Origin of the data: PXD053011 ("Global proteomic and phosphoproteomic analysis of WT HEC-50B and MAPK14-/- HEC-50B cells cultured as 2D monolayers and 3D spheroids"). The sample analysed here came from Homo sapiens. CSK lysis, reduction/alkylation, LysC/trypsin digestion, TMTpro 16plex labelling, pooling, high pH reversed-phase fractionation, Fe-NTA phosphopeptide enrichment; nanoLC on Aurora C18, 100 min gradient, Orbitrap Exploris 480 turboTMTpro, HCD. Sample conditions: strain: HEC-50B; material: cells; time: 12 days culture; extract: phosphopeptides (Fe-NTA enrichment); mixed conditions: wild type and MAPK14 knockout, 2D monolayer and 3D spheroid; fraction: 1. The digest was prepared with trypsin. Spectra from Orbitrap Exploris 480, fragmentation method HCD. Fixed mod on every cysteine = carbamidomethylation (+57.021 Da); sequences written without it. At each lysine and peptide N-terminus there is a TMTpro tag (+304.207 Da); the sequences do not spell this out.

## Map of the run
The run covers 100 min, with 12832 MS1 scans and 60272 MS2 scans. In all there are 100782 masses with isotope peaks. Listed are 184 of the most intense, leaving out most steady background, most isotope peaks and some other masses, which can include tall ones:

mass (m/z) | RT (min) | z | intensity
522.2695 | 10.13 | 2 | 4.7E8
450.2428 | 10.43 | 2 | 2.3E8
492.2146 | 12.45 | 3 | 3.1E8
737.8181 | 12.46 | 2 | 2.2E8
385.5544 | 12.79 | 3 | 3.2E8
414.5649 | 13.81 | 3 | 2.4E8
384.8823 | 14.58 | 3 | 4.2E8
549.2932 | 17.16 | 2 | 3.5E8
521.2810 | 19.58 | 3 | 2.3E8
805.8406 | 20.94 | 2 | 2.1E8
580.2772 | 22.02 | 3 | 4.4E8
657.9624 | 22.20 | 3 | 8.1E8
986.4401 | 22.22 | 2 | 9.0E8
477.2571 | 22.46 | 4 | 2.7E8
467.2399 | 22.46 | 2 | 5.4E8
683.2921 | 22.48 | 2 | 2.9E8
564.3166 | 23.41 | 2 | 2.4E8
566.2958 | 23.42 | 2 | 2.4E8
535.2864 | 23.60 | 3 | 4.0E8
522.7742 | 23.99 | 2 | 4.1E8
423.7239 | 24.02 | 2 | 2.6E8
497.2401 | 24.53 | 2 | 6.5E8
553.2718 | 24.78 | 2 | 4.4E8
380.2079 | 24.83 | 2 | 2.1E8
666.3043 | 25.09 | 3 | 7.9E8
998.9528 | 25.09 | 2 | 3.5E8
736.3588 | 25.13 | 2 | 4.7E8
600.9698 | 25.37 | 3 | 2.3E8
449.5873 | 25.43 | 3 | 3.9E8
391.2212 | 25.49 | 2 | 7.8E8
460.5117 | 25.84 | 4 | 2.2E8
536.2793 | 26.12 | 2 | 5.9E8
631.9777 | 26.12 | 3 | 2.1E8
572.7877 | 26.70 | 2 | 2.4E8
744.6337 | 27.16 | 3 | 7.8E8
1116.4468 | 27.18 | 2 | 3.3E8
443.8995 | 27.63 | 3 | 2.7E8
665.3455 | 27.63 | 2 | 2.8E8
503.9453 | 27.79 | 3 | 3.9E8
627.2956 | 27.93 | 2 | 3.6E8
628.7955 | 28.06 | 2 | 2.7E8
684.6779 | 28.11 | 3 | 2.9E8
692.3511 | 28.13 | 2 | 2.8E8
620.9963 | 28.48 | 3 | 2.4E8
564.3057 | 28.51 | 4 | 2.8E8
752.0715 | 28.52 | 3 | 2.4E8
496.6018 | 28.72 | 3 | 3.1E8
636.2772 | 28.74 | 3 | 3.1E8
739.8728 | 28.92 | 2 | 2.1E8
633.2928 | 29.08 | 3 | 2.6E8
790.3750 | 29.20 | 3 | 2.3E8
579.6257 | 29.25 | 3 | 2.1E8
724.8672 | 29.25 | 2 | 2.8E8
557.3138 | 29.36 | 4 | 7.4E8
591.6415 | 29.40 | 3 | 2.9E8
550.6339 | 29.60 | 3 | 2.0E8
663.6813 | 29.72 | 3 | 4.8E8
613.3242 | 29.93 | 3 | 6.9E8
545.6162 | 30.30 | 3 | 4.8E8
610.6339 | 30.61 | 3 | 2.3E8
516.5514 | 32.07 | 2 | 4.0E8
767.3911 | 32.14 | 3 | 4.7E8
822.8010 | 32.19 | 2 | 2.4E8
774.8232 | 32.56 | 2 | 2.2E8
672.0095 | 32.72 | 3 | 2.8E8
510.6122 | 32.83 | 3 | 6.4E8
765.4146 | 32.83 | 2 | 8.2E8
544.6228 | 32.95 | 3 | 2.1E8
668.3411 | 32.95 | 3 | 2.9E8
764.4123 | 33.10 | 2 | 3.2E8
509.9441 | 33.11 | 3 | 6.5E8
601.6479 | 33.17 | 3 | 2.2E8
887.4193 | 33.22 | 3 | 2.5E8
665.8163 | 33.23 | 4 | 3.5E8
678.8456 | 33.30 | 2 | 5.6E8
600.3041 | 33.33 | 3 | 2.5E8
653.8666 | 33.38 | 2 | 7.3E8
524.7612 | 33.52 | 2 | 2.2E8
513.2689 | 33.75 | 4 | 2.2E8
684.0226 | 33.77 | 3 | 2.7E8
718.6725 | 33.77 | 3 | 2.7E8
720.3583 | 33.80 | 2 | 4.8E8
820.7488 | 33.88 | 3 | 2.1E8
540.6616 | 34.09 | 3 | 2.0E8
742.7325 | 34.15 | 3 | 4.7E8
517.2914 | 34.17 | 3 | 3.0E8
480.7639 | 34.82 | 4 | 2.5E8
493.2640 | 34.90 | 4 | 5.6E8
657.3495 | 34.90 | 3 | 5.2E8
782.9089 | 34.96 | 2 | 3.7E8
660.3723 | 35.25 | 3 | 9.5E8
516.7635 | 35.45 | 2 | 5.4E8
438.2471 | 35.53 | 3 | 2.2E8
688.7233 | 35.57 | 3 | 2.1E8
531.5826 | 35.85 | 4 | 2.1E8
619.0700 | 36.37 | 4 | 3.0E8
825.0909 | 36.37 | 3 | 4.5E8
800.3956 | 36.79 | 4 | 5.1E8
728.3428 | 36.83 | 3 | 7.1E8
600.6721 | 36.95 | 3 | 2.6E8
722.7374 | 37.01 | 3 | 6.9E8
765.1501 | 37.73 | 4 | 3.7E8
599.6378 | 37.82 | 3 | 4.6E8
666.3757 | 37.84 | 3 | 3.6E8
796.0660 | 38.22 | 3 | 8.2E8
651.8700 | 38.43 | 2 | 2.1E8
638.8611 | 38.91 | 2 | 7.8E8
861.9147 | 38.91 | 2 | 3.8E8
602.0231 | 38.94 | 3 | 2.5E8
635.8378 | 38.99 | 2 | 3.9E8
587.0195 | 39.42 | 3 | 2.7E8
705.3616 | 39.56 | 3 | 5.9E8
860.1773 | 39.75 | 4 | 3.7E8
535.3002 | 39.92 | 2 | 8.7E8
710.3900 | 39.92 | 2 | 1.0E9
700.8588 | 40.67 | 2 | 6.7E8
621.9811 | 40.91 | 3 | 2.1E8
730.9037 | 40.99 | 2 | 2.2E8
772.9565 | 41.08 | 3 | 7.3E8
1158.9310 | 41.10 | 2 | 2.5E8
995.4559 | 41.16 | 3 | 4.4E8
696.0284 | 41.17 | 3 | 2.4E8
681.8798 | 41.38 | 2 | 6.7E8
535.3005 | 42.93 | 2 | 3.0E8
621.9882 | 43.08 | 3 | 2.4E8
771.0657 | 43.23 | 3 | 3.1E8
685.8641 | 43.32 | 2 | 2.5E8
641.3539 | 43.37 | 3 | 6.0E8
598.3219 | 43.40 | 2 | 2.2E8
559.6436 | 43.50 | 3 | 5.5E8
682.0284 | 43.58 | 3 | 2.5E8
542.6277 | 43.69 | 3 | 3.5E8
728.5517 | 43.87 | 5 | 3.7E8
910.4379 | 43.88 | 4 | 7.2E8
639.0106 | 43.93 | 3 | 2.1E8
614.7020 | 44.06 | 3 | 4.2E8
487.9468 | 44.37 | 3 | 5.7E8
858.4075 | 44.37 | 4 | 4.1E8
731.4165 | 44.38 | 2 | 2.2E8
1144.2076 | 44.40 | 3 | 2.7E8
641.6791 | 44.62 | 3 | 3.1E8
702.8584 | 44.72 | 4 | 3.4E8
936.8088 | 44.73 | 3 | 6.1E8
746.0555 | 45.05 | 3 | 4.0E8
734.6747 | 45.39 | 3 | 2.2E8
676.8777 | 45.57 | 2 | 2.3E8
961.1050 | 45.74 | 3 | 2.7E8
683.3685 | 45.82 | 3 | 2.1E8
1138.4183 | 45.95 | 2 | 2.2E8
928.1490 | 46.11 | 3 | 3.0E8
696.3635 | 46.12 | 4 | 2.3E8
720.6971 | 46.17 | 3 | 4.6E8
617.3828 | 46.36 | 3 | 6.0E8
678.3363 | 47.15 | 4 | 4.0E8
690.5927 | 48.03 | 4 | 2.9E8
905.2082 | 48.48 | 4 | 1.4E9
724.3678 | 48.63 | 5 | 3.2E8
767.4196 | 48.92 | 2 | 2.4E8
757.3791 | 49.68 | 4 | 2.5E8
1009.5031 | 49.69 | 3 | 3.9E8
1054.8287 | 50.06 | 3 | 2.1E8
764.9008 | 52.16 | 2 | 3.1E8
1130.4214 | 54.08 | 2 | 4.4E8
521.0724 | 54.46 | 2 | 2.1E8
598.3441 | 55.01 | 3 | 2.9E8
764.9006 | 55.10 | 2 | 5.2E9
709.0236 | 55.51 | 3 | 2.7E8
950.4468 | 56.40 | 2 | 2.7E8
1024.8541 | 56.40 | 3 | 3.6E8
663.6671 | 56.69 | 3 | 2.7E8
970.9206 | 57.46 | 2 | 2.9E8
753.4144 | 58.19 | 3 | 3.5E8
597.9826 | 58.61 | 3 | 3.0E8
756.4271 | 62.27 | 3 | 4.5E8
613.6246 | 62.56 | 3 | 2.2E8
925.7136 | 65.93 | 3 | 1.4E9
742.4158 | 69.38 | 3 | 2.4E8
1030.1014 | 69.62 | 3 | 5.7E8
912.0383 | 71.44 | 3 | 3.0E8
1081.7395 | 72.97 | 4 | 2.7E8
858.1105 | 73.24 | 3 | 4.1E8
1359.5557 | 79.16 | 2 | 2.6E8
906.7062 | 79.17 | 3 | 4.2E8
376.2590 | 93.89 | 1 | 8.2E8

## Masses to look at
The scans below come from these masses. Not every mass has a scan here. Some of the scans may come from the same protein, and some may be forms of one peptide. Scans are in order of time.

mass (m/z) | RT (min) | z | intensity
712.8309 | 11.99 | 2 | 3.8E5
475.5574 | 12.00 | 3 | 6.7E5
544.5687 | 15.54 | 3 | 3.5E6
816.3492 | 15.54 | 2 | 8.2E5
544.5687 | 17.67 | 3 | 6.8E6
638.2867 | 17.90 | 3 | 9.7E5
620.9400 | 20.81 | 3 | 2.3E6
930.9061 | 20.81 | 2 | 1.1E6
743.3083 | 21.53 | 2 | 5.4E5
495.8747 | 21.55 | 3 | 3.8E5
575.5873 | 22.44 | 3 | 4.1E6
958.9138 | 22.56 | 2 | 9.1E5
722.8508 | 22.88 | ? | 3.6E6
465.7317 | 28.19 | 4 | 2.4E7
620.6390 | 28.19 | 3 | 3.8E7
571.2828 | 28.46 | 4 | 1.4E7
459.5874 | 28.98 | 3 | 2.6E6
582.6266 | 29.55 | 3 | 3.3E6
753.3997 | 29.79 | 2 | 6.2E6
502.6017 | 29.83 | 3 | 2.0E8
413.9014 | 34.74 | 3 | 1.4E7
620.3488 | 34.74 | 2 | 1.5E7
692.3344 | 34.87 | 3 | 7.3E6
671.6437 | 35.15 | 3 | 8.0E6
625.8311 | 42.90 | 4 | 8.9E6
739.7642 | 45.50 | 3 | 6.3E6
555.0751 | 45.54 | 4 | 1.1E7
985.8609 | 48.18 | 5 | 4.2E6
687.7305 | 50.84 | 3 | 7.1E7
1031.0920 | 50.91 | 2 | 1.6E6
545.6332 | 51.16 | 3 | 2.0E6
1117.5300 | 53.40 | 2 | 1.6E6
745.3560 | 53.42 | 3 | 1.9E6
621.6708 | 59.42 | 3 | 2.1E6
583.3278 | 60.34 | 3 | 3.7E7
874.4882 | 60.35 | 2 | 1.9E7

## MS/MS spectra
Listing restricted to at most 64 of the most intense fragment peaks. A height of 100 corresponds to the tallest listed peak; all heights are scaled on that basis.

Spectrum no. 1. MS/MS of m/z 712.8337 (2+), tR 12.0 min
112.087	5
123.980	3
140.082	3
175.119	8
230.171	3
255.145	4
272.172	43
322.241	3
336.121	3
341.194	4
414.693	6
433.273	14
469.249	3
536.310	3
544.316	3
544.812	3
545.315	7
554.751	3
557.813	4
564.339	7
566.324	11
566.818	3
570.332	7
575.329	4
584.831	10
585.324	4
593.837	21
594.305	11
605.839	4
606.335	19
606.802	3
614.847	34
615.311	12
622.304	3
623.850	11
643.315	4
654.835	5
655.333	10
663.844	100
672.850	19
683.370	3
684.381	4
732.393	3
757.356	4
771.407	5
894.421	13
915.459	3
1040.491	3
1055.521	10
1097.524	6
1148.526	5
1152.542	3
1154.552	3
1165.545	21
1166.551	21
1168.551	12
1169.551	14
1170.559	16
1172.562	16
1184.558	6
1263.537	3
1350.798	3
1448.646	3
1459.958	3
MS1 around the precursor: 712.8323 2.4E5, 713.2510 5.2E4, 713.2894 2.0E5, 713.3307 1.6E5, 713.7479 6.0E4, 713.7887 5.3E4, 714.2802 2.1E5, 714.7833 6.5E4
Fragment matches: 175.119 [y1+ +R], 272.172 [y2+ +P], 433.273 [b1+ +Q], 570.332 [b2+ +H], 684.381 [b3+ +N], 771.407 [b4+ +S], 915.459 [b6+ +SG], 255.145 [y2-NH3+], 341.194 [y3-H3PO4+], 469.249 [y5-H3PO4+], 643.315 [y7-H3PO4+], 757.356 [y8-H3PO4+], 894.421 [y9-H3PO4+], 1055.521 [b8-H3PO4+], 663.844 [precursor-H3PO4++], 112.087 [imm R-NH3]
First choice: QHNSSGAS[+79.9663]PR
How sure: 99%

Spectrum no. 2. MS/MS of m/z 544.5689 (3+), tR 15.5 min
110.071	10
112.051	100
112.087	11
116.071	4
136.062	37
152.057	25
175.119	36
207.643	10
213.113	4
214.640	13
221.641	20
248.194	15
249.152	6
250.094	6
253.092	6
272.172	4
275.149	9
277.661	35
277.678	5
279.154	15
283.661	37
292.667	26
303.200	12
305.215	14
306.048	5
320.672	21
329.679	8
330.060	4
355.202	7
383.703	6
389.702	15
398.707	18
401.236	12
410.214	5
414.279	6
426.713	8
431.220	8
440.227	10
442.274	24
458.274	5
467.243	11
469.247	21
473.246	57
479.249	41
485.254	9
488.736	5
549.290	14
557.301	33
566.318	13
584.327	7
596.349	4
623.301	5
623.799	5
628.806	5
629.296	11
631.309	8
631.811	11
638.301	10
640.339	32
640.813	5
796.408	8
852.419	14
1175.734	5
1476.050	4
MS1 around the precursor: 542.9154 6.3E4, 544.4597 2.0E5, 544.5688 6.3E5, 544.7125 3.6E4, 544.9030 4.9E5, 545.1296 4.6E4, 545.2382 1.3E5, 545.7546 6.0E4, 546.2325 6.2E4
Fragment matches: 175.119 [y1+ +R], 214.640 [y3++ +PR], 442.274 [b1+ +H], 221.641 [b1++], 557.301 [b2+ +D], 279.154 [b2++], 249.152 [y4-H3PO4++], 584.327 [y5-H3PO4+], 292.667 [y5-H3PO4++], 796.408 [y7-H3PO4+], 398.707 [y7-H3PO4++], 640.339 [b3-H3PO4+], 320.672 [b3-H3PO4++], 852.419 [b5-H3PO4+], 426.713 [b5-H3PO4++], 414.279 [a1+], 110.071 [imm H], 112.087 [imm R-NH3], 305.215 [intact tag]
First choice: HDT[+79.9663]PDSS[+79.9663]PRR
How sure: 90%
Other possibilities: HDT[+79.9663]PDS[+79.9663]SPRR (5%)
Too few site-determining ions to place the modification firmly.

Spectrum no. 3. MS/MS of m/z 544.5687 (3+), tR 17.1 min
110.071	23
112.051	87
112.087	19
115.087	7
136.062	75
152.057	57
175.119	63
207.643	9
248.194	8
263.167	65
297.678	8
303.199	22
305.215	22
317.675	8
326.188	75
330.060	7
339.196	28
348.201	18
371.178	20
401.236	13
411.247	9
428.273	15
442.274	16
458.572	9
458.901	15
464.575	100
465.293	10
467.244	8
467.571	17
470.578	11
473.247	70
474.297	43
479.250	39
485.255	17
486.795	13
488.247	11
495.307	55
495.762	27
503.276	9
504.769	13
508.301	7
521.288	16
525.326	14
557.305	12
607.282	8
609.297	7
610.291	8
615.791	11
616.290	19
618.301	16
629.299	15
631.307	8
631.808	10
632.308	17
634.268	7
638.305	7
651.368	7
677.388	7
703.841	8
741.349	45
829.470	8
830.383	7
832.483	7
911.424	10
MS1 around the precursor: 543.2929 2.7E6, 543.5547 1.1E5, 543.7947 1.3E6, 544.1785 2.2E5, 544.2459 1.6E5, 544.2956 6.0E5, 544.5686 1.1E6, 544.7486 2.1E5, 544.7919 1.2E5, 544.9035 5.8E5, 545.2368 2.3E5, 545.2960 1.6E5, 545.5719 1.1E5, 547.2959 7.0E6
Fragment matches: 175.119 [y1+ +R], 428.273 [y3+ +PR], 525.326 [y4+ +P], 263.167 [y4++], 442.274 [b1+ +H], 557.305 [b2+ +D], 411.247 [y3-NH3+], 508.301 [y4-NH3+], 297.678 [y5-H3PO4++], 348.201 [y6-H3PO4++], 741.349 [b4-H3PO4+], 371.178 [b4-H3PO4++], 110.071 [imm H], 112.087 [imm R-NH3], 305.215 [intact tag]
First choice: HDS[+79.9663]DTS[+79.9663]PPRR
How sure: 98%

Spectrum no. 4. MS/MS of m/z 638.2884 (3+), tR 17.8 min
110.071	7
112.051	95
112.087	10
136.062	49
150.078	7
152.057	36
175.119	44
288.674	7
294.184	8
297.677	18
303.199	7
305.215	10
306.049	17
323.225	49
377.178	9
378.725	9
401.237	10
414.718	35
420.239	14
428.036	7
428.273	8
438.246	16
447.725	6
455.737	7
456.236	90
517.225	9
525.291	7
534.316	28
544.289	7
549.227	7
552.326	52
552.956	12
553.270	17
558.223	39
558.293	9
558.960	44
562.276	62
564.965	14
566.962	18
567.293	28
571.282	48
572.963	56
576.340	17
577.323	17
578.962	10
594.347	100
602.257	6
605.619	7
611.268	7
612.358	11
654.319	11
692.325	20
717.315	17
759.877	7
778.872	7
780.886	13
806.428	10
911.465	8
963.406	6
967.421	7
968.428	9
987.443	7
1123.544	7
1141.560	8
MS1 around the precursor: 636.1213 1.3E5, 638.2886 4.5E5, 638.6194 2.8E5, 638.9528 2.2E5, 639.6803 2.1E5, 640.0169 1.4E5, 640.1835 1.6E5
Fragment matches: 175.119 [y1+ +R], 428.273 [y3+ +PR], 692.325 [y5+ +PS[+79.9663]], 420.239 [b1+ +D], 576.340 [b2+ +R], 288.674 [b2++], 414.718 [b4++ +HD], 611.268 [b7++ +T[+79.9663]PD], 594.347 [y5-H3PO4+], 297.677 [y5-H3PO4++], 806.428 [y7-H3PO4+], 987.443 [y8-H3PO4+], 911.465 [b5-H3PO4+], 456.236 [b5-H3PO4++], 1123.544 [b7-H3PO4+], 562.276 [b7-H3PO4++], 602.257 [b7-H2O++], 110.071 [imm H], 112.087 [imm R-NH3], 305.215 [intact tag]
First choice: DRHDT[+79.9663]PDPS[+79.9663]PRR
How sure: 90%

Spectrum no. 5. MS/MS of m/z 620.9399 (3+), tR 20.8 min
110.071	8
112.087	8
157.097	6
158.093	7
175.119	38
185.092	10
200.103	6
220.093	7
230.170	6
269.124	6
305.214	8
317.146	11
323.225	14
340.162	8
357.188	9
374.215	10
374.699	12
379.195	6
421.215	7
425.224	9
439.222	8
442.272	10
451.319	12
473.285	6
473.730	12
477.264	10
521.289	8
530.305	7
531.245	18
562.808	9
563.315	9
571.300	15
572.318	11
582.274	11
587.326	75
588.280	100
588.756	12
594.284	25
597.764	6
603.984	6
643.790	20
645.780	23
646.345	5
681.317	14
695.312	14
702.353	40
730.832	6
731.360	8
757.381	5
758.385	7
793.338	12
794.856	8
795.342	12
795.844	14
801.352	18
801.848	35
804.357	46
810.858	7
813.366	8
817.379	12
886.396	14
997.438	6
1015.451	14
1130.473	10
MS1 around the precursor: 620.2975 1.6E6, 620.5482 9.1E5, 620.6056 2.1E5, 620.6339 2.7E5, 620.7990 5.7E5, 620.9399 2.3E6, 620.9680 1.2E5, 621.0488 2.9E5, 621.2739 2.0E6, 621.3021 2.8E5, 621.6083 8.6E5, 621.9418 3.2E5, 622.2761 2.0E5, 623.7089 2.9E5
Fragment matches: 175.119 [y1+ +R], 374.215 [y3+ +AQ], 473.285 [y4+ +V], 530.305 [y5+ +G], 587.326 [y6+ +G], 702.353 [y7+ +D], 817.379 [y8+ +D], 477.264 [b2+ +GD], 374.699 [b4++ +RD], 439.222 [b5++ +E], 158.093 [y1-NH3+], 357.188 [y3-NH3+], 886.396 [y9-H3PO4+], 1015.451 [y10-H3PO4+], 1130.473 [y11-H3PO4+], 643.790 [y12-H3PO4++], 731.360 [b4-NH3+], 473.730 [b6-H3PO4++], 531.245 [b7-H3PO4++], 588.756 [b8-H3PO4++], 645.780 [b10-H3PO4++], 695.312 [b11-H3PO4++], 730.832 [b12-H3PO4++], 794.856 [b13-H3PO4++], 588.280 [precursor-H3PO4+++], 157.097 [int(GV)], 200.103 [int(AQ)], 112.087 [imm R-NH3], 305.214 [intact tag]
First choice: GDRDES[+79.9663]DDGGVAQR
How sure: 99%

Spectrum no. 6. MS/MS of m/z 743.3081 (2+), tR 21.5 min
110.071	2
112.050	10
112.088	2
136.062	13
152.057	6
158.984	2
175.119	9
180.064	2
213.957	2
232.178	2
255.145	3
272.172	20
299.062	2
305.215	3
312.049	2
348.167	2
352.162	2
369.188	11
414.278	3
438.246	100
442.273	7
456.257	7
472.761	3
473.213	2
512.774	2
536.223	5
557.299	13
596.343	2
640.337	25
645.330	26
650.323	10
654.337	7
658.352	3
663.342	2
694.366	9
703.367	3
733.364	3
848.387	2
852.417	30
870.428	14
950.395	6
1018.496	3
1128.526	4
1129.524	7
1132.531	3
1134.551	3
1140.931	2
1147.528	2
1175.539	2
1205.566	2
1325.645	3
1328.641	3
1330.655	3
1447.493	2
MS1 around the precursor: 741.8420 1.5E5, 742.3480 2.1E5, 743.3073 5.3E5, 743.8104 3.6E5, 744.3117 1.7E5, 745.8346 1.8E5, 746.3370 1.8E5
Fragment matches: 175.119 [y1+ +R], 272.172 [y2+ +P], 536.223 [y4+ +PS[+79.9663]], 442.273 [b1+ +H], 557.299 [b2+ +D], 950.395 [b5+ +T[+79.9663]PD], 255.145 [y2-NH3+], 438.246 [y4-H3PO4+], 650.323 [y6-H3PO4+], 640.337 [b3-H3PO4+], 852.417 [b5-H3PO4+], 414.278 [a1+], 110.071 [imm H], 112.088 [imm R-NH3], 305.215 [intact tag]
First choice: HDT[+79.9663]PDPS[+79.9663]PR
How sure: 99%

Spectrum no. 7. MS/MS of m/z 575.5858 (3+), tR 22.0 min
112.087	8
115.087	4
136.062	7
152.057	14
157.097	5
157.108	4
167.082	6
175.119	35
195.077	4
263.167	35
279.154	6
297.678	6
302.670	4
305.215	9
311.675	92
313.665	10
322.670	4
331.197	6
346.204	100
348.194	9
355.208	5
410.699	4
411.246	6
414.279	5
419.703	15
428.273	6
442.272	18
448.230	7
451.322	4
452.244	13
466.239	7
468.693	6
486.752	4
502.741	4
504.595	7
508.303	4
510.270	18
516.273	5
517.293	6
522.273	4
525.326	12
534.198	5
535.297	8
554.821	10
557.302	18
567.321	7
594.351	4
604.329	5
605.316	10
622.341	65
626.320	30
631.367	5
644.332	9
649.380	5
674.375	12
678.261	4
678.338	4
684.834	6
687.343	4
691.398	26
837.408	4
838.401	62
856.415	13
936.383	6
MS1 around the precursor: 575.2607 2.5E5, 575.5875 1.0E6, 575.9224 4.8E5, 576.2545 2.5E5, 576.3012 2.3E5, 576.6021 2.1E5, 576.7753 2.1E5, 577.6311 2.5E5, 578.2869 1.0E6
Fragment matches: 175.119 [y1+ +R], 428.273 [y3+ +PR], 525.326 [y4+ +P], 263.167 [y4++], 442.272 [b1+ +H], 557.302 [b2+ +D], 279.154 [b2++], 936.383 [b5+ +S[+79.9663]PD], 468.693 [b5++], 157.108 [y1-H2O+], 411.246 [y3-NH3+], 508.303 [y4-NH3+], 594.351 [y5-H3PO4+], 297.678 [y5-H3PO4++], 691.398 [y6-H3PO4+], 346.204 [y6-H3PO4++], 452.244 [y8-H3PO4++], 626.320 [b3-H3PO4+], 313.665 [b3-H3PO4++], 838.401 [b5-H3PO4+], 419.703 [b5-H3PO4++], 414.279 [a1+], 112.087 [imm R-NH3], 305.215 [intact tag]
First choice: HDS[+79.9663]PDPS[+79.9663]PPRR
How sure: 99%

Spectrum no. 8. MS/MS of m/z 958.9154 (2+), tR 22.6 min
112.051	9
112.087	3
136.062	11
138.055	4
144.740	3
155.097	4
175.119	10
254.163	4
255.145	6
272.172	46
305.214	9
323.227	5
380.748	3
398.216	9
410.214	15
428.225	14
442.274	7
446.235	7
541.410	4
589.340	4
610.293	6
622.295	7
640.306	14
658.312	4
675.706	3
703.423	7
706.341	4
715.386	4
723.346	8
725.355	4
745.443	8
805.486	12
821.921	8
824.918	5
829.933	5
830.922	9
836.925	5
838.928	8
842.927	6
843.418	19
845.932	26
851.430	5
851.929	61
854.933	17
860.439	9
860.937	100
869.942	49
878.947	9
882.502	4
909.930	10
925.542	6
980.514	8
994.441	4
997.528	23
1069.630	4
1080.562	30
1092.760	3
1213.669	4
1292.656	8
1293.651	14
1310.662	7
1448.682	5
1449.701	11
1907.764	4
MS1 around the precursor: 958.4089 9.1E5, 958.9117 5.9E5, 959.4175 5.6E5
Fragment matches: 175.119 [y1+ +R], 272.172 [y2+ +P], 442.274 [b1+ +H], 589.340 [b2+ +F], 745.443 [b3+ +R], 882.502 [b4+ +H], 997.528 [b5+ +D], 254.163 [y2-H2O+], 255.145 [y2-NH3+], 428.225 [y4-H3PO4+], 640.306 [y6-H3PO4+], 1080.562 [b6-H3PO4+], 1292.656 [b8-H3PO4+], 112.087 [imm R-NH3], 305.214 [intact tag], 1293.651 [b8-H3PO4+ isotope]
First choice: HFRHDT[+79.9663]PDSS[+79.9663]PR picked at isotope +1
How sure: 90%

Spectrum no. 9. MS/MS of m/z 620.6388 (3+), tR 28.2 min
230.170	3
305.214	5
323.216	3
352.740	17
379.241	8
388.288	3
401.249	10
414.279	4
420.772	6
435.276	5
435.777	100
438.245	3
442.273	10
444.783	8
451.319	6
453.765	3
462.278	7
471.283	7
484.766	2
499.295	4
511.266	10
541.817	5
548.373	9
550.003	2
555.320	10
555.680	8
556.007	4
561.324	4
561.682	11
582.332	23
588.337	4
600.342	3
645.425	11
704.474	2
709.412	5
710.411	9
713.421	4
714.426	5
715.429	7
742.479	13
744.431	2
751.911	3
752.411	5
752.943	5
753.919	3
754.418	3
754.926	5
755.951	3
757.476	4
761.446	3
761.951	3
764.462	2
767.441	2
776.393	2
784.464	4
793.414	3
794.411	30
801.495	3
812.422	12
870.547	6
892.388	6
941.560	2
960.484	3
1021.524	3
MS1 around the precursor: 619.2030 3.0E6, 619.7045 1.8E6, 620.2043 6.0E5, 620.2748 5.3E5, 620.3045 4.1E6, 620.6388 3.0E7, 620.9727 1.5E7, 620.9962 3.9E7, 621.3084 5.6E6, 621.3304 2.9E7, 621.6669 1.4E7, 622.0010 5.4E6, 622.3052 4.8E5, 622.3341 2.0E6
Fragment matches: 451.319 [y1+ +K], 704.474 [y3+ +PR], 352.740 [y3++], 484.766 [y5++ +PS[+79.9663]], 442.273 [b1+ +H], 499.295 [b2+ +G], 892.388 [b5+ +T[+79.9663]PD], 870.547 [y5-H3PO4+], 435.777 [y5-H3PO4++], 541.817 [y7-H3PO4++], 582.332 [b3-H3PO4+], 794.411 [b5-H3PO4+], 414.279 [a1+], 305.214 [intact tag]
First choice: HGT[+79.9663]PDPS[+79.9663]PRK
How sure: 98%

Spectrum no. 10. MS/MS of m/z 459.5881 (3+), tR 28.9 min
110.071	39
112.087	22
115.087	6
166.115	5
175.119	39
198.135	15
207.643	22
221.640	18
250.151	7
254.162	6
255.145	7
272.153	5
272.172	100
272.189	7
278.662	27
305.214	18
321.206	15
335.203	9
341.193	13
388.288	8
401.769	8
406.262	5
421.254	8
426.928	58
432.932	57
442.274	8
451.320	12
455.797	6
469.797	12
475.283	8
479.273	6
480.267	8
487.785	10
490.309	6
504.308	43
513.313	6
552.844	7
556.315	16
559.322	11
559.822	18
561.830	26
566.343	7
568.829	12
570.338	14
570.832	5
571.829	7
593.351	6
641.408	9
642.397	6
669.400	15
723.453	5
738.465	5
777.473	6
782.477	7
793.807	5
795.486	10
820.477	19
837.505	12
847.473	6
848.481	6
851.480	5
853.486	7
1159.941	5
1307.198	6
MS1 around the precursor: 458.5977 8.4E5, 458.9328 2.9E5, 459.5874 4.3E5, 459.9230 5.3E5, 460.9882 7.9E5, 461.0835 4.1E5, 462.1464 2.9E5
Fragment matches: 175.119 [y1+ +R], 272.172 [y2+ +P], 442.274 [b1+ +H], 221.640 [b1++], 250.151 [b2++ +G], 556.315 [b3+ +G], 278.662 [b3++], 669.400 [b4+ +L], 335.203 [b4++], 782.477 [b5+ +I], 469.797 [b6++ +R], 254.162 [y2-H2O+], 255.145 [y2-NH3+], 341.193 [y3-H3PO4+], 837.505 [y8-H3PO4+], 504.308 [b7-H3PO4++], 641.408 [a4+], 426.928 [precursor-H3PO4+++], 110.071 [imm H], 112.087 [imm R-NH3], 305.214 [intact tag]
First choice: HGGLIRS[+79.9663]PR
How sure: 99%

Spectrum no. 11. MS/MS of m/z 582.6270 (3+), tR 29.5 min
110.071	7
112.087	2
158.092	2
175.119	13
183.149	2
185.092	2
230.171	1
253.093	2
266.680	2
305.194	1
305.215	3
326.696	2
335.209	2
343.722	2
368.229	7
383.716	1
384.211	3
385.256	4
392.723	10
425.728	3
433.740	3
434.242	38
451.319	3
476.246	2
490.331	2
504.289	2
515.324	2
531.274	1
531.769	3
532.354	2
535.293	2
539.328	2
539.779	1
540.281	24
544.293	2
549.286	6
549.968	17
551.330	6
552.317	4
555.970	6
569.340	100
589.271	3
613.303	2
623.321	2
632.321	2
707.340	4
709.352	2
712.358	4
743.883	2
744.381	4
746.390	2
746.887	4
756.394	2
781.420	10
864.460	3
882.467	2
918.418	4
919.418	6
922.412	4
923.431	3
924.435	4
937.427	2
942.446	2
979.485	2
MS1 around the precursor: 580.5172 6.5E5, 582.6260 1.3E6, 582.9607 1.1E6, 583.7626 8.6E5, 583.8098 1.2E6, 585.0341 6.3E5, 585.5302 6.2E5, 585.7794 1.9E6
Fragment matches: 175.119 [y1+ +R], 385.256 [y3+ +PL], 569.340 [y5+ +PS], 781.420 [y7+ +PD], 532.354 [b2+ +AR], 266.680 [b2++], 335.209 [b3++ +H], 392.723 [b4++ +D], 589.271 [b7++ +T[+79.9663]PD], 158.092 [y1-NH3+], 368.229 [y3-NH3+], 551.330 [y5-H2O+], 552.317 [y5-NH3+], 864.460 [y8-H3PO4+], 979.485 [y9-H3PO4+], 515.324 [b2-NH3+], 326.696 [b3-NH3++], 383.716 [b4-H2O++], 384.211 [b4-NH3++], 434.242 [b5-H3PO4++], 540.281 [b7-H3PO4++], 632.321 [b9-H3PO4++], 549.968 [precursor-H3PO4+++], 185.092 [int(PS)], 253.093 [int(HD)], 110.071 [imm H], 112.087 [imm R-NH3], 305.215 [intact tag]
First choice: ARHDT[+79.9663]PDPSPLR
How sure: 99%

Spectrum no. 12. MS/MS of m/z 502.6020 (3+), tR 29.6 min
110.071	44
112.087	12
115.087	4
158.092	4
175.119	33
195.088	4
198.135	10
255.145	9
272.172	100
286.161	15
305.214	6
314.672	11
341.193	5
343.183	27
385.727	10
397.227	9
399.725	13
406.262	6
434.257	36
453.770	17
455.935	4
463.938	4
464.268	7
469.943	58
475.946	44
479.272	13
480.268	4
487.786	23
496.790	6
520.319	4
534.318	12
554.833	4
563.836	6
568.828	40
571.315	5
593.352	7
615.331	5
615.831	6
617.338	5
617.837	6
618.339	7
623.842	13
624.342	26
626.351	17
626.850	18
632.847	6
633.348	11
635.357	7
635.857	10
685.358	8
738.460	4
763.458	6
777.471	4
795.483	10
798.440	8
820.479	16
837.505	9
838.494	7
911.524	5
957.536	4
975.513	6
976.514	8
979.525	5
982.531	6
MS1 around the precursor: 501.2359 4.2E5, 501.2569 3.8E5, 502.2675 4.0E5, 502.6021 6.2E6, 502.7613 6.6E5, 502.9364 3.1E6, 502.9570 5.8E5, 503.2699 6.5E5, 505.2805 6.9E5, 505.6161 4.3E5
Against scan 10, this peptide measures about 129.04 Da heavier. Shared peaks include scan 10's y1+ and y2+. Shifted by that mass, divided by the ion's charge: that scan's b1+ to 571.315 (b2+ here), b1++ to 286.161 (b2++ here), b2++ to 314.672 (b3++ here), b3+ to 685.358 (b4+ here), b3++ to 343.183 (b4++ here).
Fragment matches: 175.119 [y1+ +R], 272.172 [y2+ +P], 434.257 [b1+ +E], 571.315 [b2+ +H], 286.161 [b2++], 314.672 [b3++ +G], 685.358 [b4+ +G], 343.183 [b4++], 798.440 [b5+ +L], 399.725 [b5++], 911.524 [b6+ +I], 534.318 [b7++ +R], 158.092 [y1-NH3+], 255.145 [y2-NH3+], 341.193 [y3-H3PO4+], 837.505 [y8-H3PO4+], 487.786 [y9-H3PO4++], 568.828 [b8-H3PO4++], 406.262 [a1+], 469.943 [precursor-H3PO4+++], 195.088 [int(HG)], 110.071 [imm H], 112.087 [imm R-NH3], 305.214 [intact tag]
First choice: EHGGLIRS[+79.9663]PR
How sure: 99%

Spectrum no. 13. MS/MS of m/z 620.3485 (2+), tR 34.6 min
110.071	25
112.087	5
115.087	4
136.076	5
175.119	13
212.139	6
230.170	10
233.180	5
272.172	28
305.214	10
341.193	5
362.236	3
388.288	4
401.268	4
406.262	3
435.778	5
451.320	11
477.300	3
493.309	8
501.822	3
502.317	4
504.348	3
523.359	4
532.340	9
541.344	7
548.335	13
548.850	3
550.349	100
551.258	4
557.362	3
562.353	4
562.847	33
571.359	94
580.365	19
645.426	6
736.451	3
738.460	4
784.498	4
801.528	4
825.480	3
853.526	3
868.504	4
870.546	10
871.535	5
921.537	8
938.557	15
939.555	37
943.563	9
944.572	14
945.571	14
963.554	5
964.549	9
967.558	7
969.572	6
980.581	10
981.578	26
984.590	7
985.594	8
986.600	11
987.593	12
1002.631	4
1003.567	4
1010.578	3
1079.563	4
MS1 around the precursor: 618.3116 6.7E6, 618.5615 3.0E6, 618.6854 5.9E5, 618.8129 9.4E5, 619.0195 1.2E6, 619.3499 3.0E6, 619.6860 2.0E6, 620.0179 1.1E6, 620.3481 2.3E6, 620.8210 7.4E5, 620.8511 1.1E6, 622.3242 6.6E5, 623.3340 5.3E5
Relative to scan 10, the neutral mass is about 137.06 Da lighter. Shared peaks include that scan's y1+ and y2+. Shifted by that mass, divided by the ion's charge: scan 10's b4+ to 532.340 (b3+ here), b5+ to 645.426 (b4+ here), b6++ to 401.268 (b5++ here).
Fragment matches: 175.119 [y1+ +R], 272.172 [y2+ +P], 362.236 [b1+ +G], 532.340 [b3+ +GL], 645.426 [b4+ +I], 801.528 [b5+ +R], 401.268 [b5++], 341.193 [y3-H3PO4+], 784.498 [b5-NH3+], 870.546 [b6-H3PO4+], 435.778 [b6-H3PO4++], 504.348 [a3+], 571.359 [precursor-H3PO4++], 112.087 [imm R-NH3], 305.214 [intact tag]
First choice: GGLIRS[+79.9663]PR
How sure: 99%

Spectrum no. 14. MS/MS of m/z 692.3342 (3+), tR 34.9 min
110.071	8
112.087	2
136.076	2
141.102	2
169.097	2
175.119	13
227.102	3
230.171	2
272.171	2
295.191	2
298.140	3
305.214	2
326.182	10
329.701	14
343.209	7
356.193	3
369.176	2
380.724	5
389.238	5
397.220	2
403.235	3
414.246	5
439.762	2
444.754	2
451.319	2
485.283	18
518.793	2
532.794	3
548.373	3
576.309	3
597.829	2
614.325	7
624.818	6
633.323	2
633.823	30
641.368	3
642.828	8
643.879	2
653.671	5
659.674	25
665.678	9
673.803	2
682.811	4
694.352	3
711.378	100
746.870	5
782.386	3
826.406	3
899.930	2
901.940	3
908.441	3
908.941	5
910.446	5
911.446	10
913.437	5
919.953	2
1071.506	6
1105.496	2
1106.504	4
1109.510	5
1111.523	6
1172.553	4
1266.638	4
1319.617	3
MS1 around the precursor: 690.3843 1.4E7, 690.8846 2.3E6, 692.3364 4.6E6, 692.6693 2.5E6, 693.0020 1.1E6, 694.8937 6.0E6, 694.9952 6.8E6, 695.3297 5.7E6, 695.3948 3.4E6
Fragment matches: 175.119 [y1+ +R], 343.209 [y3+ +PA], 414.246 [y4+ +A], 485.283 [y5+ +A], 614.325 [y6+ +E], 711.378 [y7+ +P], 356.193 [y7++], 826.406 [y8+ +D], 913.437 [y9+ +S], 1071.506 [y11+ +GT], 1172.553 [y12+ +T], 1319.617 [y13+ +F], 295.191 [b3++ +RAG], 682.811 [b10++], 326.182 [y3-NH3+], 397.220 [y4-NH3+], 694.352 [y7-NH3+], 329.701 [b4-H3PO4++], 403.235 [b5-H3PO4++], 532.794 [b8-H3PO4++], 576.309 [b9-H3PO4++], 1266.638 [b10-H3PO4+], 633.823 [b10-H3PO4++], 673.803 [b10-H2O++], 746.870 [b12-H3PO4++], 782.386 [b13-H3PO4++], 659.674 [precursor-H3PO4+++], 141.102 [int(AP-CO)], 169.097 [int(AP)], 227.102 [int(PE)], 298.140 [int(PEA)], 369.176 [int(PEAA)], 112.087 [imm R-NH3], 305.214 [intact tag]
First choice: RAGS[+79.9663]FTGTSDPEAAPAR
How sure: 99%

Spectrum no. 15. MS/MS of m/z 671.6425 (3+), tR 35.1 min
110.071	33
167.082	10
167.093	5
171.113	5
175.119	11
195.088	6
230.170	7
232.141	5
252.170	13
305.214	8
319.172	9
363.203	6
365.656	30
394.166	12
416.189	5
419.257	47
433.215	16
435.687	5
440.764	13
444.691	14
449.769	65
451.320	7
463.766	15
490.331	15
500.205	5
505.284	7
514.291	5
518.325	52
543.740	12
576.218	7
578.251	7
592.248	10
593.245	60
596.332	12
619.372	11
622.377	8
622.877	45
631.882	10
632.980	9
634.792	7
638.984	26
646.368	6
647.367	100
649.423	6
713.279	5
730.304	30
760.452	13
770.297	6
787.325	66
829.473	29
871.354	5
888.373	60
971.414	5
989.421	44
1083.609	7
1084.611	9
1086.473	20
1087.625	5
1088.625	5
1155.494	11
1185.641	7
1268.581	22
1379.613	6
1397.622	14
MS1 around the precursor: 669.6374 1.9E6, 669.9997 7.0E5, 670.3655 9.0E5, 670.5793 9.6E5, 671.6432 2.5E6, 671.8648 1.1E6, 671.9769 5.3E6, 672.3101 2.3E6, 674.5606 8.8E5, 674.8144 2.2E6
Fragment matches: 175.119 [y1+ +R], 232.141 [y2+ +G], 319.172 [y3+ +S], 433.215 [y4+ +N], 593.245 [y5+ +C], 730.304 [y6+ +H], 365.656 [y6++], 787.325 [y7+ +G], 394.166 [y7++], 888.373 [y8+ +T], 444.691 [y8++], 989.421 [y9+ +T], 1086.473 [y10+ +P], 543.740 [y10++], 419.257 [b1+ +N], 518.325 [b2+ +V], 647.367 [b3+ +E], 760.452 [b4+ +L], 416.189 [y4-NH3+], 576.218 [y5-NH3+], 713.279 [y6-NH3+], 770.297 [y7-NH3+], 871.354 [y8-NH3+], 435.687 [y8-H2O++], 971.414 [y9-H2O+], 1155.494 [y11-H3PO4+], 578.251 [y11-H3PO4++], 1268.581 [y12-H3PO4+], 634.792 [y12-H3PO4++], 1397.622 [y13-H3PO4+], 829.473 [b5-H3PO4+], 1185.641 [b9-H3PO4+], 490.331 [a2+], 619.372 [a3+], 638.984 [precursor-H3PO4+++], 167.093 [int(GH-CO)], 195.088 [int(GH)], 110.071 [imm H], 305.214 [intact tag]
First choice: NVELS[+79.9663]PTTGHCNSGR
How sure: 99%

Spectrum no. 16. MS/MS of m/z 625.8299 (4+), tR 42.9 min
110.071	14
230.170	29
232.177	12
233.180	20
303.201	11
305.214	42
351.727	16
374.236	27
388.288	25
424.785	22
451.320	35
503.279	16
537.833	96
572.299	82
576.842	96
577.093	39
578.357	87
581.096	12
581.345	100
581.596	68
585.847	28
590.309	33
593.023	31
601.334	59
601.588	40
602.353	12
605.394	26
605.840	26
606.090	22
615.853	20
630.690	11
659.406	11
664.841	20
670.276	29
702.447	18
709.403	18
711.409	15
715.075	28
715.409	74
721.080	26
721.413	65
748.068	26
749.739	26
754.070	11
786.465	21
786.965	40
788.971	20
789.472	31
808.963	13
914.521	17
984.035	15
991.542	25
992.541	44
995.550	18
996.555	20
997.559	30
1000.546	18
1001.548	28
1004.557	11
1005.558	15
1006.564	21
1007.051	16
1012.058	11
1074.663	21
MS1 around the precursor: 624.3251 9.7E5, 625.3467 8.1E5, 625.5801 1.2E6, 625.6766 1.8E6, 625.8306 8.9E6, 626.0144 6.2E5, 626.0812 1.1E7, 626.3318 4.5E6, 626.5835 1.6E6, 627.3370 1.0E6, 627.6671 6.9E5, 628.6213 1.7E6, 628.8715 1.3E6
Fragment matches: 451.320 [y1+ +K], 605.394 [y3+ +PG], 303.201 [y3++], 702.447 [y4+ +P], 351.727 [y4++], 664.841 [b10-H3PO4++], 305.214 [intact tag]
First choice: S[+79.9663]SDSDLSPPRRSQPPGK picked at isotope +1
How sure: 40%
Other possibilities: SS[+79.9663]DSDLSPPRRSQPPGK picked at isotope +1 (10%); SSDS[+79.9663]DLSPPRRSQPPGK picked at isotope +1 (10%)
Too few site-determining ions to place the modification firmly.

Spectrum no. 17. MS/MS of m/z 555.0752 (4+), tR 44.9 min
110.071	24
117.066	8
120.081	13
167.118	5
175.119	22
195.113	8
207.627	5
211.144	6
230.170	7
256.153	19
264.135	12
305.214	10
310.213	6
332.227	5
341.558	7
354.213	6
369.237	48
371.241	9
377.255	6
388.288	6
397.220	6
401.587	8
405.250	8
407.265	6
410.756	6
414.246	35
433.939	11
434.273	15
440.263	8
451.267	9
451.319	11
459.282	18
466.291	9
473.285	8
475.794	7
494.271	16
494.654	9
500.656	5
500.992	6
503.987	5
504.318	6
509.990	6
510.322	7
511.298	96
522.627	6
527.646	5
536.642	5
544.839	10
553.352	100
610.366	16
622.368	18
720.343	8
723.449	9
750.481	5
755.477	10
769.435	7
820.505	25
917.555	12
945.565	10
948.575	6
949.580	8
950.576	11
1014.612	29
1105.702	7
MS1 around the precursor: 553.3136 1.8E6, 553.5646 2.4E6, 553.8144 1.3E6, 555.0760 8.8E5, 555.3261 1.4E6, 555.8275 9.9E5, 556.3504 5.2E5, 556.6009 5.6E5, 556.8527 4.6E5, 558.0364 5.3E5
Fragment matches: 175.119 [y1+ +R], 414.246 [y4+ +PAA], 207.627 [y4++], 511.298 [y5+ +P], 256.153 [y5++], 610.366 [y6+ +V], 723.449 [y7+ +L], 820.505 [y8+ +P], 410.756 [y8++], 917.555 [y9+ +P], 459.282 [y9++], 1014.612 [y10+ +P], 341.558 [b3+++ +RKE], 536.642 [b8+++], 397.220 [y4-NH3+], 494.271 [y5-NH3+], 1105.702 [b4-H3PO4+], 553.352 [b4-H3PO4++], 755.477 [b8-H3PO4++], 167.118 [int(PP-CO)], 195.113 [int(PP)], 211.144 [int(PL)], 310.213 [int(PLV)], 405.250 [int(PPPL)], 407.265 [int(PPLV)], 504.318 [int(PPPLV)], 305.214 [intact tag]
First choice: RKET[+79.9663]PPPLVPPAAR
How sure: 99%

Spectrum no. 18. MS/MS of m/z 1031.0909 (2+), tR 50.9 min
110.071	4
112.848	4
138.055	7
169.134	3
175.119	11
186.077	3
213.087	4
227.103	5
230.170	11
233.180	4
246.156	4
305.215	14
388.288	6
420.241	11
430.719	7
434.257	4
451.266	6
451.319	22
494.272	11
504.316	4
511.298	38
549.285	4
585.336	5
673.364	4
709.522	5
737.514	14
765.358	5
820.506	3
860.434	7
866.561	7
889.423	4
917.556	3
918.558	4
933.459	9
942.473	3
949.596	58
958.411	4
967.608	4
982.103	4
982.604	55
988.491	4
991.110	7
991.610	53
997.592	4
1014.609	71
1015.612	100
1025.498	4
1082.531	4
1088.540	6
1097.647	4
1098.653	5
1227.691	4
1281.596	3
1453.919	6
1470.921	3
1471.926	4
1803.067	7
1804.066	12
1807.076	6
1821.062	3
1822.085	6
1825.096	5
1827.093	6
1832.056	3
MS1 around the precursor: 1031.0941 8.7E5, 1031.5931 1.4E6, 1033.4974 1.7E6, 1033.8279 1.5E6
Against scan 17, this peptide measures about 156.10 Da lighter. The peaks in common include scan 17's y1+, y5+, y8+, y9+ and y10+.
Fragment matches: 175.119 [y1+ +R], 246.156 [y2+ +A], 511.298 [y5+ +PPA], 820.506 [y8+ +PLV], 917.556 [y9+ +P], 1014.609 [y10+ +P], 737.514 [b1+ +K], 866.561 [b2+ +E], 494.272 [y5-NH3+], 997.592 [y10-NH3+], 1097.647 [y11-H3PO4+], 949.596 [b3-H3PO4+], 709.522 [a1+], 982.103 [precursor-H3PO4++], 504.316 [int(PPPLV)], 305.215 [intact tag], 1098.653 [y11-H3PO4+ isotope]
First choice: KET[+79.9663]PPPLVPPAAR
How sure: 99%

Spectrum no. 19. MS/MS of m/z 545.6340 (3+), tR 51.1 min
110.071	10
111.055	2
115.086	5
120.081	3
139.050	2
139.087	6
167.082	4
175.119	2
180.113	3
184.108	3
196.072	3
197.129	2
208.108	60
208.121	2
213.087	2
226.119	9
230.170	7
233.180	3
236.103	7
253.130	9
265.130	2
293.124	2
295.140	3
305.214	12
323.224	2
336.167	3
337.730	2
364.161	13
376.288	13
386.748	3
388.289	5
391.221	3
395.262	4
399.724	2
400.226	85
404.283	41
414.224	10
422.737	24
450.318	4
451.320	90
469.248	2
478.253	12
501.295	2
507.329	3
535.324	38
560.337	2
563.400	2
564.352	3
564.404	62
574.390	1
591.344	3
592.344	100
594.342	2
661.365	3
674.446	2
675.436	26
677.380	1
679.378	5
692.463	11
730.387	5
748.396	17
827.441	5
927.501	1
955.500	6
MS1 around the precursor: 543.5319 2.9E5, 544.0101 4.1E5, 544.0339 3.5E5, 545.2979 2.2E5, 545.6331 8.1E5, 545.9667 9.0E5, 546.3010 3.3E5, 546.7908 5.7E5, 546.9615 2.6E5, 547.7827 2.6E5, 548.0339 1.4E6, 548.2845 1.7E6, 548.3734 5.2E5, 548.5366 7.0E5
Fragment matches: 451.320 [y1+ +K], 564.404 [y2+ +L], 692.463 [y3+ +Q], 395.262 [y4++ +P], 404.283 [b1+ +V], 535.324 [b2+ +M], 592.344 [b3+ +G], 679.378 [b4+ +S], 675.436 [y3-NH3+], 386.748 [y4-NH3++], 661.365 [b4-H2O+], 748.396 [b5-H3PO4+], 376.288 [a1+], 507.329 [a2+], 564.352 [a3+], 226.119 [int(PQ)], 305.214 [intact tag]
First choice: VMGSS[+79.9663]PQLK
How sure: 99%

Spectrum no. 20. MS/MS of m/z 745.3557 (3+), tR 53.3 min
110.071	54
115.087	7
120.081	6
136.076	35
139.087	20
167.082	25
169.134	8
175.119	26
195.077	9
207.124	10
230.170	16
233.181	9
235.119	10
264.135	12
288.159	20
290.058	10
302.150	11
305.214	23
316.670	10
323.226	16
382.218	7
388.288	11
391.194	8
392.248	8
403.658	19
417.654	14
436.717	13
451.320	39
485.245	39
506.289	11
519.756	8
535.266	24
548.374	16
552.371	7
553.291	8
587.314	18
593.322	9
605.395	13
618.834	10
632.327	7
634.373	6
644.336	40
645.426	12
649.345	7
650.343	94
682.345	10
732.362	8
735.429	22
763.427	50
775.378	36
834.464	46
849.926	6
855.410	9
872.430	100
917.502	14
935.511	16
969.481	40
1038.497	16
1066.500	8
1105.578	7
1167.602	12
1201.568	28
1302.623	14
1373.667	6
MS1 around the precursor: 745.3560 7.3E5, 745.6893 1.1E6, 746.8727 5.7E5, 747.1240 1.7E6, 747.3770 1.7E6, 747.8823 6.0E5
Fragment matches: 175.119 [y1+ +R], 391.194 [y3+ +SE], 587.314 [y5+ +PV], 644.336 [y6+ +G], 775.378 [y7+ +M], 872.430 [y8+ +P], 436.717 [y8++], 969.481 [y9+ +P], 485.245 [y9++], 392.248 [b1+ +S], 506.289 [b2+ +N], 593.322 [b3+ +S], 650.343 [b4+ +G], 763.427 [b5+ +L], 834.464 [b6+ +A], 935.511 [b7+ +T], 855.410 [y8-NH3+], 1038.497 [y10-H3PO4+], 519.756 [y10-H3PO4++], 1201.568 [y11-H3PO4+], 1302.623 [y12-H3PO4+], 632.327 [b4-H2O+], 917.502 [b7-H2O+], 1167.602 [b9-H3PO4+], 735.429 [a5+], 136.076 [imm Y], 305.214 [intact tag]
First choice: SNSGLATYS[+79.9663]PPMGPVSER
How sure: 99%

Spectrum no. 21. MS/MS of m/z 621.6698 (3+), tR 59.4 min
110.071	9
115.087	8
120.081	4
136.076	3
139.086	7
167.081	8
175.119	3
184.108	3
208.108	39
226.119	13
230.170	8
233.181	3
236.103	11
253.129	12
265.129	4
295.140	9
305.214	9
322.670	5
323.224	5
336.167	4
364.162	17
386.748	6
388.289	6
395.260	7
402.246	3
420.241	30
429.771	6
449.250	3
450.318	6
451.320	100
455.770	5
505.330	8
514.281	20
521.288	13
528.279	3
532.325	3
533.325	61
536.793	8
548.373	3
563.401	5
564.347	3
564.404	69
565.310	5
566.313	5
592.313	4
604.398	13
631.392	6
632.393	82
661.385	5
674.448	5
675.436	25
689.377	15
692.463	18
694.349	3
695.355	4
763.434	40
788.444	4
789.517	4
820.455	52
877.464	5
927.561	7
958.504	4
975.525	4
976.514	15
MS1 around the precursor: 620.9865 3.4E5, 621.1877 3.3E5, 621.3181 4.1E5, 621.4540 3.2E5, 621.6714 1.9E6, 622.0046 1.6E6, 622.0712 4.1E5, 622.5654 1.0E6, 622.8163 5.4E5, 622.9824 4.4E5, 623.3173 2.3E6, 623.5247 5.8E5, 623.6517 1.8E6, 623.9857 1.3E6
Relative to scan 19, this peptide measures about 228.11 Da heavier. Shared peaks include scan 19's y1+, y2+, y3+ and y4++. Moved by the same mass: that scan's b1+ to 632.393 (b3+ here), b2+ to 763.434 (b4+ here), b3+ to 820.455 (b5+ here).
Fragment matches: 451.320 [y1+ +K], 564.404 [y2+ +L], 692.463 [y3+ +Q], 789.517 [y4+ +P], 395.260 [y4++], 420.241 [b1+ +D], 533.325 [b2+ +L], 632.393 [b3+ +V], 763.434 [b4+ +M], 820.455 [b5+ +G], 674.448 [y3-H2O+], 675.436 [y3-NH3+], 386.748 [y4-NH3++], 429.771 [y5-H3PO4++], 976.514 [b7-H3PO4+], 505.330 [a2+], 604.398 [a3+], 226.119 [int(PQ)], 305.214 [intact tag]
First choice: DLVMGSS[+79.9663]PQLK
How sure: 95%

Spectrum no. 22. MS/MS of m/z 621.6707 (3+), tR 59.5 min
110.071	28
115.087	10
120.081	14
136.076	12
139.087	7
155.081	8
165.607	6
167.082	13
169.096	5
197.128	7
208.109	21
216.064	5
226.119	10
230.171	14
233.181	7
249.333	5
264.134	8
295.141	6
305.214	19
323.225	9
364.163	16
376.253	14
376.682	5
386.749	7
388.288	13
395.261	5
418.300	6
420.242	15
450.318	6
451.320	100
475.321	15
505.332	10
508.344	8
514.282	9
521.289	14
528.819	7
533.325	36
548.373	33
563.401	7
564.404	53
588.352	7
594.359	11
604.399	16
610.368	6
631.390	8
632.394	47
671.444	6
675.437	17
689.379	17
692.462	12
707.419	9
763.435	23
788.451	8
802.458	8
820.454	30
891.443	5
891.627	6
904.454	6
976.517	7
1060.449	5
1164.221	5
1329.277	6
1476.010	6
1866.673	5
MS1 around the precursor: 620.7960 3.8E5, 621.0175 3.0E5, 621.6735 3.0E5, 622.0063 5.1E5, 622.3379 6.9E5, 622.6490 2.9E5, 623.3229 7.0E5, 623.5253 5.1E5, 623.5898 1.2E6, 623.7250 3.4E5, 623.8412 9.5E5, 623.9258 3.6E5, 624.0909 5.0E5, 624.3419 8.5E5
Same precursor as scan 21 and at about the same time. Shared peaks include scan 21's b2+, b3+, b4+, b5+, y1+, y2+, y3+ and y4++.
Fragment matches: 451.320 [y1+ +K], 564.404 [y2+ +L], 692.462 [y3+ +Q], 395.261 [y4++ +P], 420.242 [b1+ +D], 533.325 [b2+ +L], 632.394 [b3+ +V], 763.435 [b4+ +M], 820.454 [b5+ +G], 675.437 [y3-NH3+], 386.749 [y4-NH3++], 976.517 [b7-H3PO4+], 505.332 [a2+], 604.399 [a3+], 226.119 [int(PQ)], 305.214 [intact tag]
First choice: DLVMGSS[+79.9663]PQLK
How sure: 80%
Other possibilities: DLVMGS[+79.9663]SPQLK (15%)
Too few site-determining ions to place the modification firmly.

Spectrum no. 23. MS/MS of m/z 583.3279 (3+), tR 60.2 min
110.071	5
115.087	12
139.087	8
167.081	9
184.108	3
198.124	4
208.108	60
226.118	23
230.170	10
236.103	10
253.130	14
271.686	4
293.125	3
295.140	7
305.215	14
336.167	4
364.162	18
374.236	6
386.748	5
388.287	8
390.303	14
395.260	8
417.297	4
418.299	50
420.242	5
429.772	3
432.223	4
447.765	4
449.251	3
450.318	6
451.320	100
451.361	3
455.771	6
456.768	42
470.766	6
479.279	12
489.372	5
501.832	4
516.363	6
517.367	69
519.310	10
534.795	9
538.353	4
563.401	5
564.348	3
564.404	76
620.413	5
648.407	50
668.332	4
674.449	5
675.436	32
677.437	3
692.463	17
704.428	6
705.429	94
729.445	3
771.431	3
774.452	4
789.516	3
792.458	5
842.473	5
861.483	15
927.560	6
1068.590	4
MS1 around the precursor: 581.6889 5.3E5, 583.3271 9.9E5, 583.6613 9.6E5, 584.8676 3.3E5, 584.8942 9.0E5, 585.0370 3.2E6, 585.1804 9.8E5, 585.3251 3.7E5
Relative to scan 19, the neutral mass is about 113.08 Da heavier. Shared peaks include that scan's y1+, y2+, y3+ and y4++. Moved by the same mass: that scan's b1+ to 517.367 (b2+ here), b2+ to 648.407 (b3+ here), b3+ to 705.429 (b4+ here), b4+ to 792.458 (b5+ here).
Fragment matches: 451.320 [y1+ +K], 564.404 [y2+ +L], 692.463 [y3+ +Q], 789.516 [y4+ +P], 395.260 [y4++], 418.299 [b1+ +L], 517.367 [b2+ +V], 648.407 [b3+ +M], 705.429 [b4+ +G], 792.458 [b5+ +S], 674.449 [y3-H2O+], 675.436 [y3-NH3+], 386.748 [y4-NH3++], 429.772 [y5-H3PO4++], 774.452 [b5-H2O+], 861.483 [b6-H3PO4+], 390.303 [a1+], 489.372 [a2+], 620.413 [a3+], 677.437 [a4+], 198.124 [int(PQ-CO)], 226.118 [int(PQ)], 305.215 [intact tag]
First choice: LVMGSS[+79.9663]PQLK
How sure: 99%

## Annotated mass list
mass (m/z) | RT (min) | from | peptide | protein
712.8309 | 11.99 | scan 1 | QHNSSGAS[+79.9663]PR | BUD13
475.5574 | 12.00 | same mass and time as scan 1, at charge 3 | QHNSSGAS[+79.9663]PR | BUD13
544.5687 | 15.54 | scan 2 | HDT[+79.9663]PDSS[+79.9663]PRR (site uncertain) | BUD13
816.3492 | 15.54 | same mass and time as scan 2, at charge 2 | HDT[+79.9663]PDSS[+79.9663]PRR (site uncertain) | BUD13
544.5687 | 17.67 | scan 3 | HDS[+79.9663]DTS[+79.9663]PPRR | BUD13
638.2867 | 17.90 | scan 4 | DRHDT[+79.9663]PDPS[+79.9663]PRR | BUD13
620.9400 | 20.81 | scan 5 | GDRDES[+79.9663]DDGGVAQR | CEP170B
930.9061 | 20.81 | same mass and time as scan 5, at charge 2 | GDRDES[+79.9663]DDGGVAQR | CEP170B
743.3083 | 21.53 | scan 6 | HDT[+79.9663]PDPS[+79.9663]PR | BUD13
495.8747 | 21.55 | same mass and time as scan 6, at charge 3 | HDT[+79.9663]PDPS[+79.9663]PR | BUD13
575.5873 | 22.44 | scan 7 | HDS[+79.9663]PDPS[+79.9663]PPRR | BUD13
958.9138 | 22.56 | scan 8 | HFRHDT[+79.9663]PDSS[+79.9663]PR picked at isotope +1 | BUD13
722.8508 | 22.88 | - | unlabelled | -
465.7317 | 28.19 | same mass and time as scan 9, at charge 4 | HGT[+79.9663]PDPS[+79.9663]PRK | BUD13
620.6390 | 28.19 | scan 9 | HGT[+79.9663]PDPS[+79.9663]PRK | BUD13
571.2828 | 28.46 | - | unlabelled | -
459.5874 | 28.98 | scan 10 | HGGLIRS[+79.9663]PR | U2AF2
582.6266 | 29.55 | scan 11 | ARHDT[+79.9663]PDPSPLR | BUD13
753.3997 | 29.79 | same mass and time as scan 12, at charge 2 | EHGGLIRS[+79.9663]PR | U2AF2
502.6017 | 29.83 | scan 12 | EHGGLIRS[+79.9663]PR | U2AF2
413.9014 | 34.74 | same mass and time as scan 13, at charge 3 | GGLIRS[+79.9663]PR | U2AF2
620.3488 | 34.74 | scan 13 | GGLIRS[+79.9663]PR | U2AF2
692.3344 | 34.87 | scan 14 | RAGS[+79.9663]FTGTSDPEAAPAR | CEP170B
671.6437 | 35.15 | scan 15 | NVELS[+79.9663]PTTGHCNSGR | NF1
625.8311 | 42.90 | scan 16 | S[+79.9663]SDSDLSPPRRSQPPGK picked at isotope +1 (only a guess) | BUD13, if the peptide is right
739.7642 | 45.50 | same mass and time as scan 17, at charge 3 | RKET[+79.9663]PPPLVPPAAR | WDR77
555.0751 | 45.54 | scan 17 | RKET[+79.9663]PPPLVPPAAR | WDR77
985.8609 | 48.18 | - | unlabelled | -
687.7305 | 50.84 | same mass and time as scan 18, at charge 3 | KET[+79.9663]PPPLVPPAAR | WDR77
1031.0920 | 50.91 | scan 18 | KET[+79.9663]PPPLVPPAAR | WDR77
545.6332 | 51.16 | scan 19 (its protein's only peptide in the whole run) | VMGSS[+79.9663]PQLK | SOWAHC (rests on one peptide)
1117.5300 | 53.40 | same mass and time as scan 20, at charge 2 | SNSGLATYS[+79.9663]PPMGPVSER | NF1
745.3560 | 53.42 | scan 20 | SNSGLATYS[+79.9663]PPMGPVSER | NF1
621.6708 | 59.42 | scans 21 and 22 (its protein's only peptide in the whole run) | DLVMGSS[+79.9663]PQLK | SOWAHC (rests on one peptide)
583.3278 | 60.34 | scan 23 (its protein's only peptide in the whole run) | LVMGSS[+79.9663]PQLK | SOWAHC (rests on one peptide)
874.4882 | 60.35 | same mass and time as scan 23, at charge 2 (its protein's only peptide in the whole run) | LVMGSS[+79.9663]PQLK | SOWAHC (rests on one peptide)

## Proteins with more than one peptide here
- Scans 1, 2, 3, 4, 6, 7, 8, 9 and 11: 9 peptides of BUD13 homolog (BUD13, Q9BRD0). These scans cover residues 118-130, 133-166, 170-179, 195-205 and 207-216 of its 619 residues. Scan 16 may belong here too.
- Scans 5 and 14: 2 peptides of Centrosomal protein of 170 kDa protein B (CEP170B, Q9Y4F5). These scans cover residues 614-627 and 1176-1192 of its 1589 residues.
- Scans 10, 12 and 13: 3 peptides of Splicing factor U2AF 65 kDa subunit (U2AF2, P26368). These scans cover residues 72-81 of its 475 residues.
- Scans 15 and 20: 2 peptides of Neurofibromin (NF1, P21359). These scans cover residues 856-873 and 2798-2812 of its 2839 residues.
- Scans 17 and 18: 2 peptides of Methylosome protein WDR77 (WDR77, Q9BQA1). These scans cover residues 2-15 of its 342 residues.
- Scans 19, 21, 22 and 23: 3 peptides of Ankyrin repeat domain-containing protein SOWAHC (SOWAHC, Q53LP3). These scans cover residues 207-217 of its 525 residues.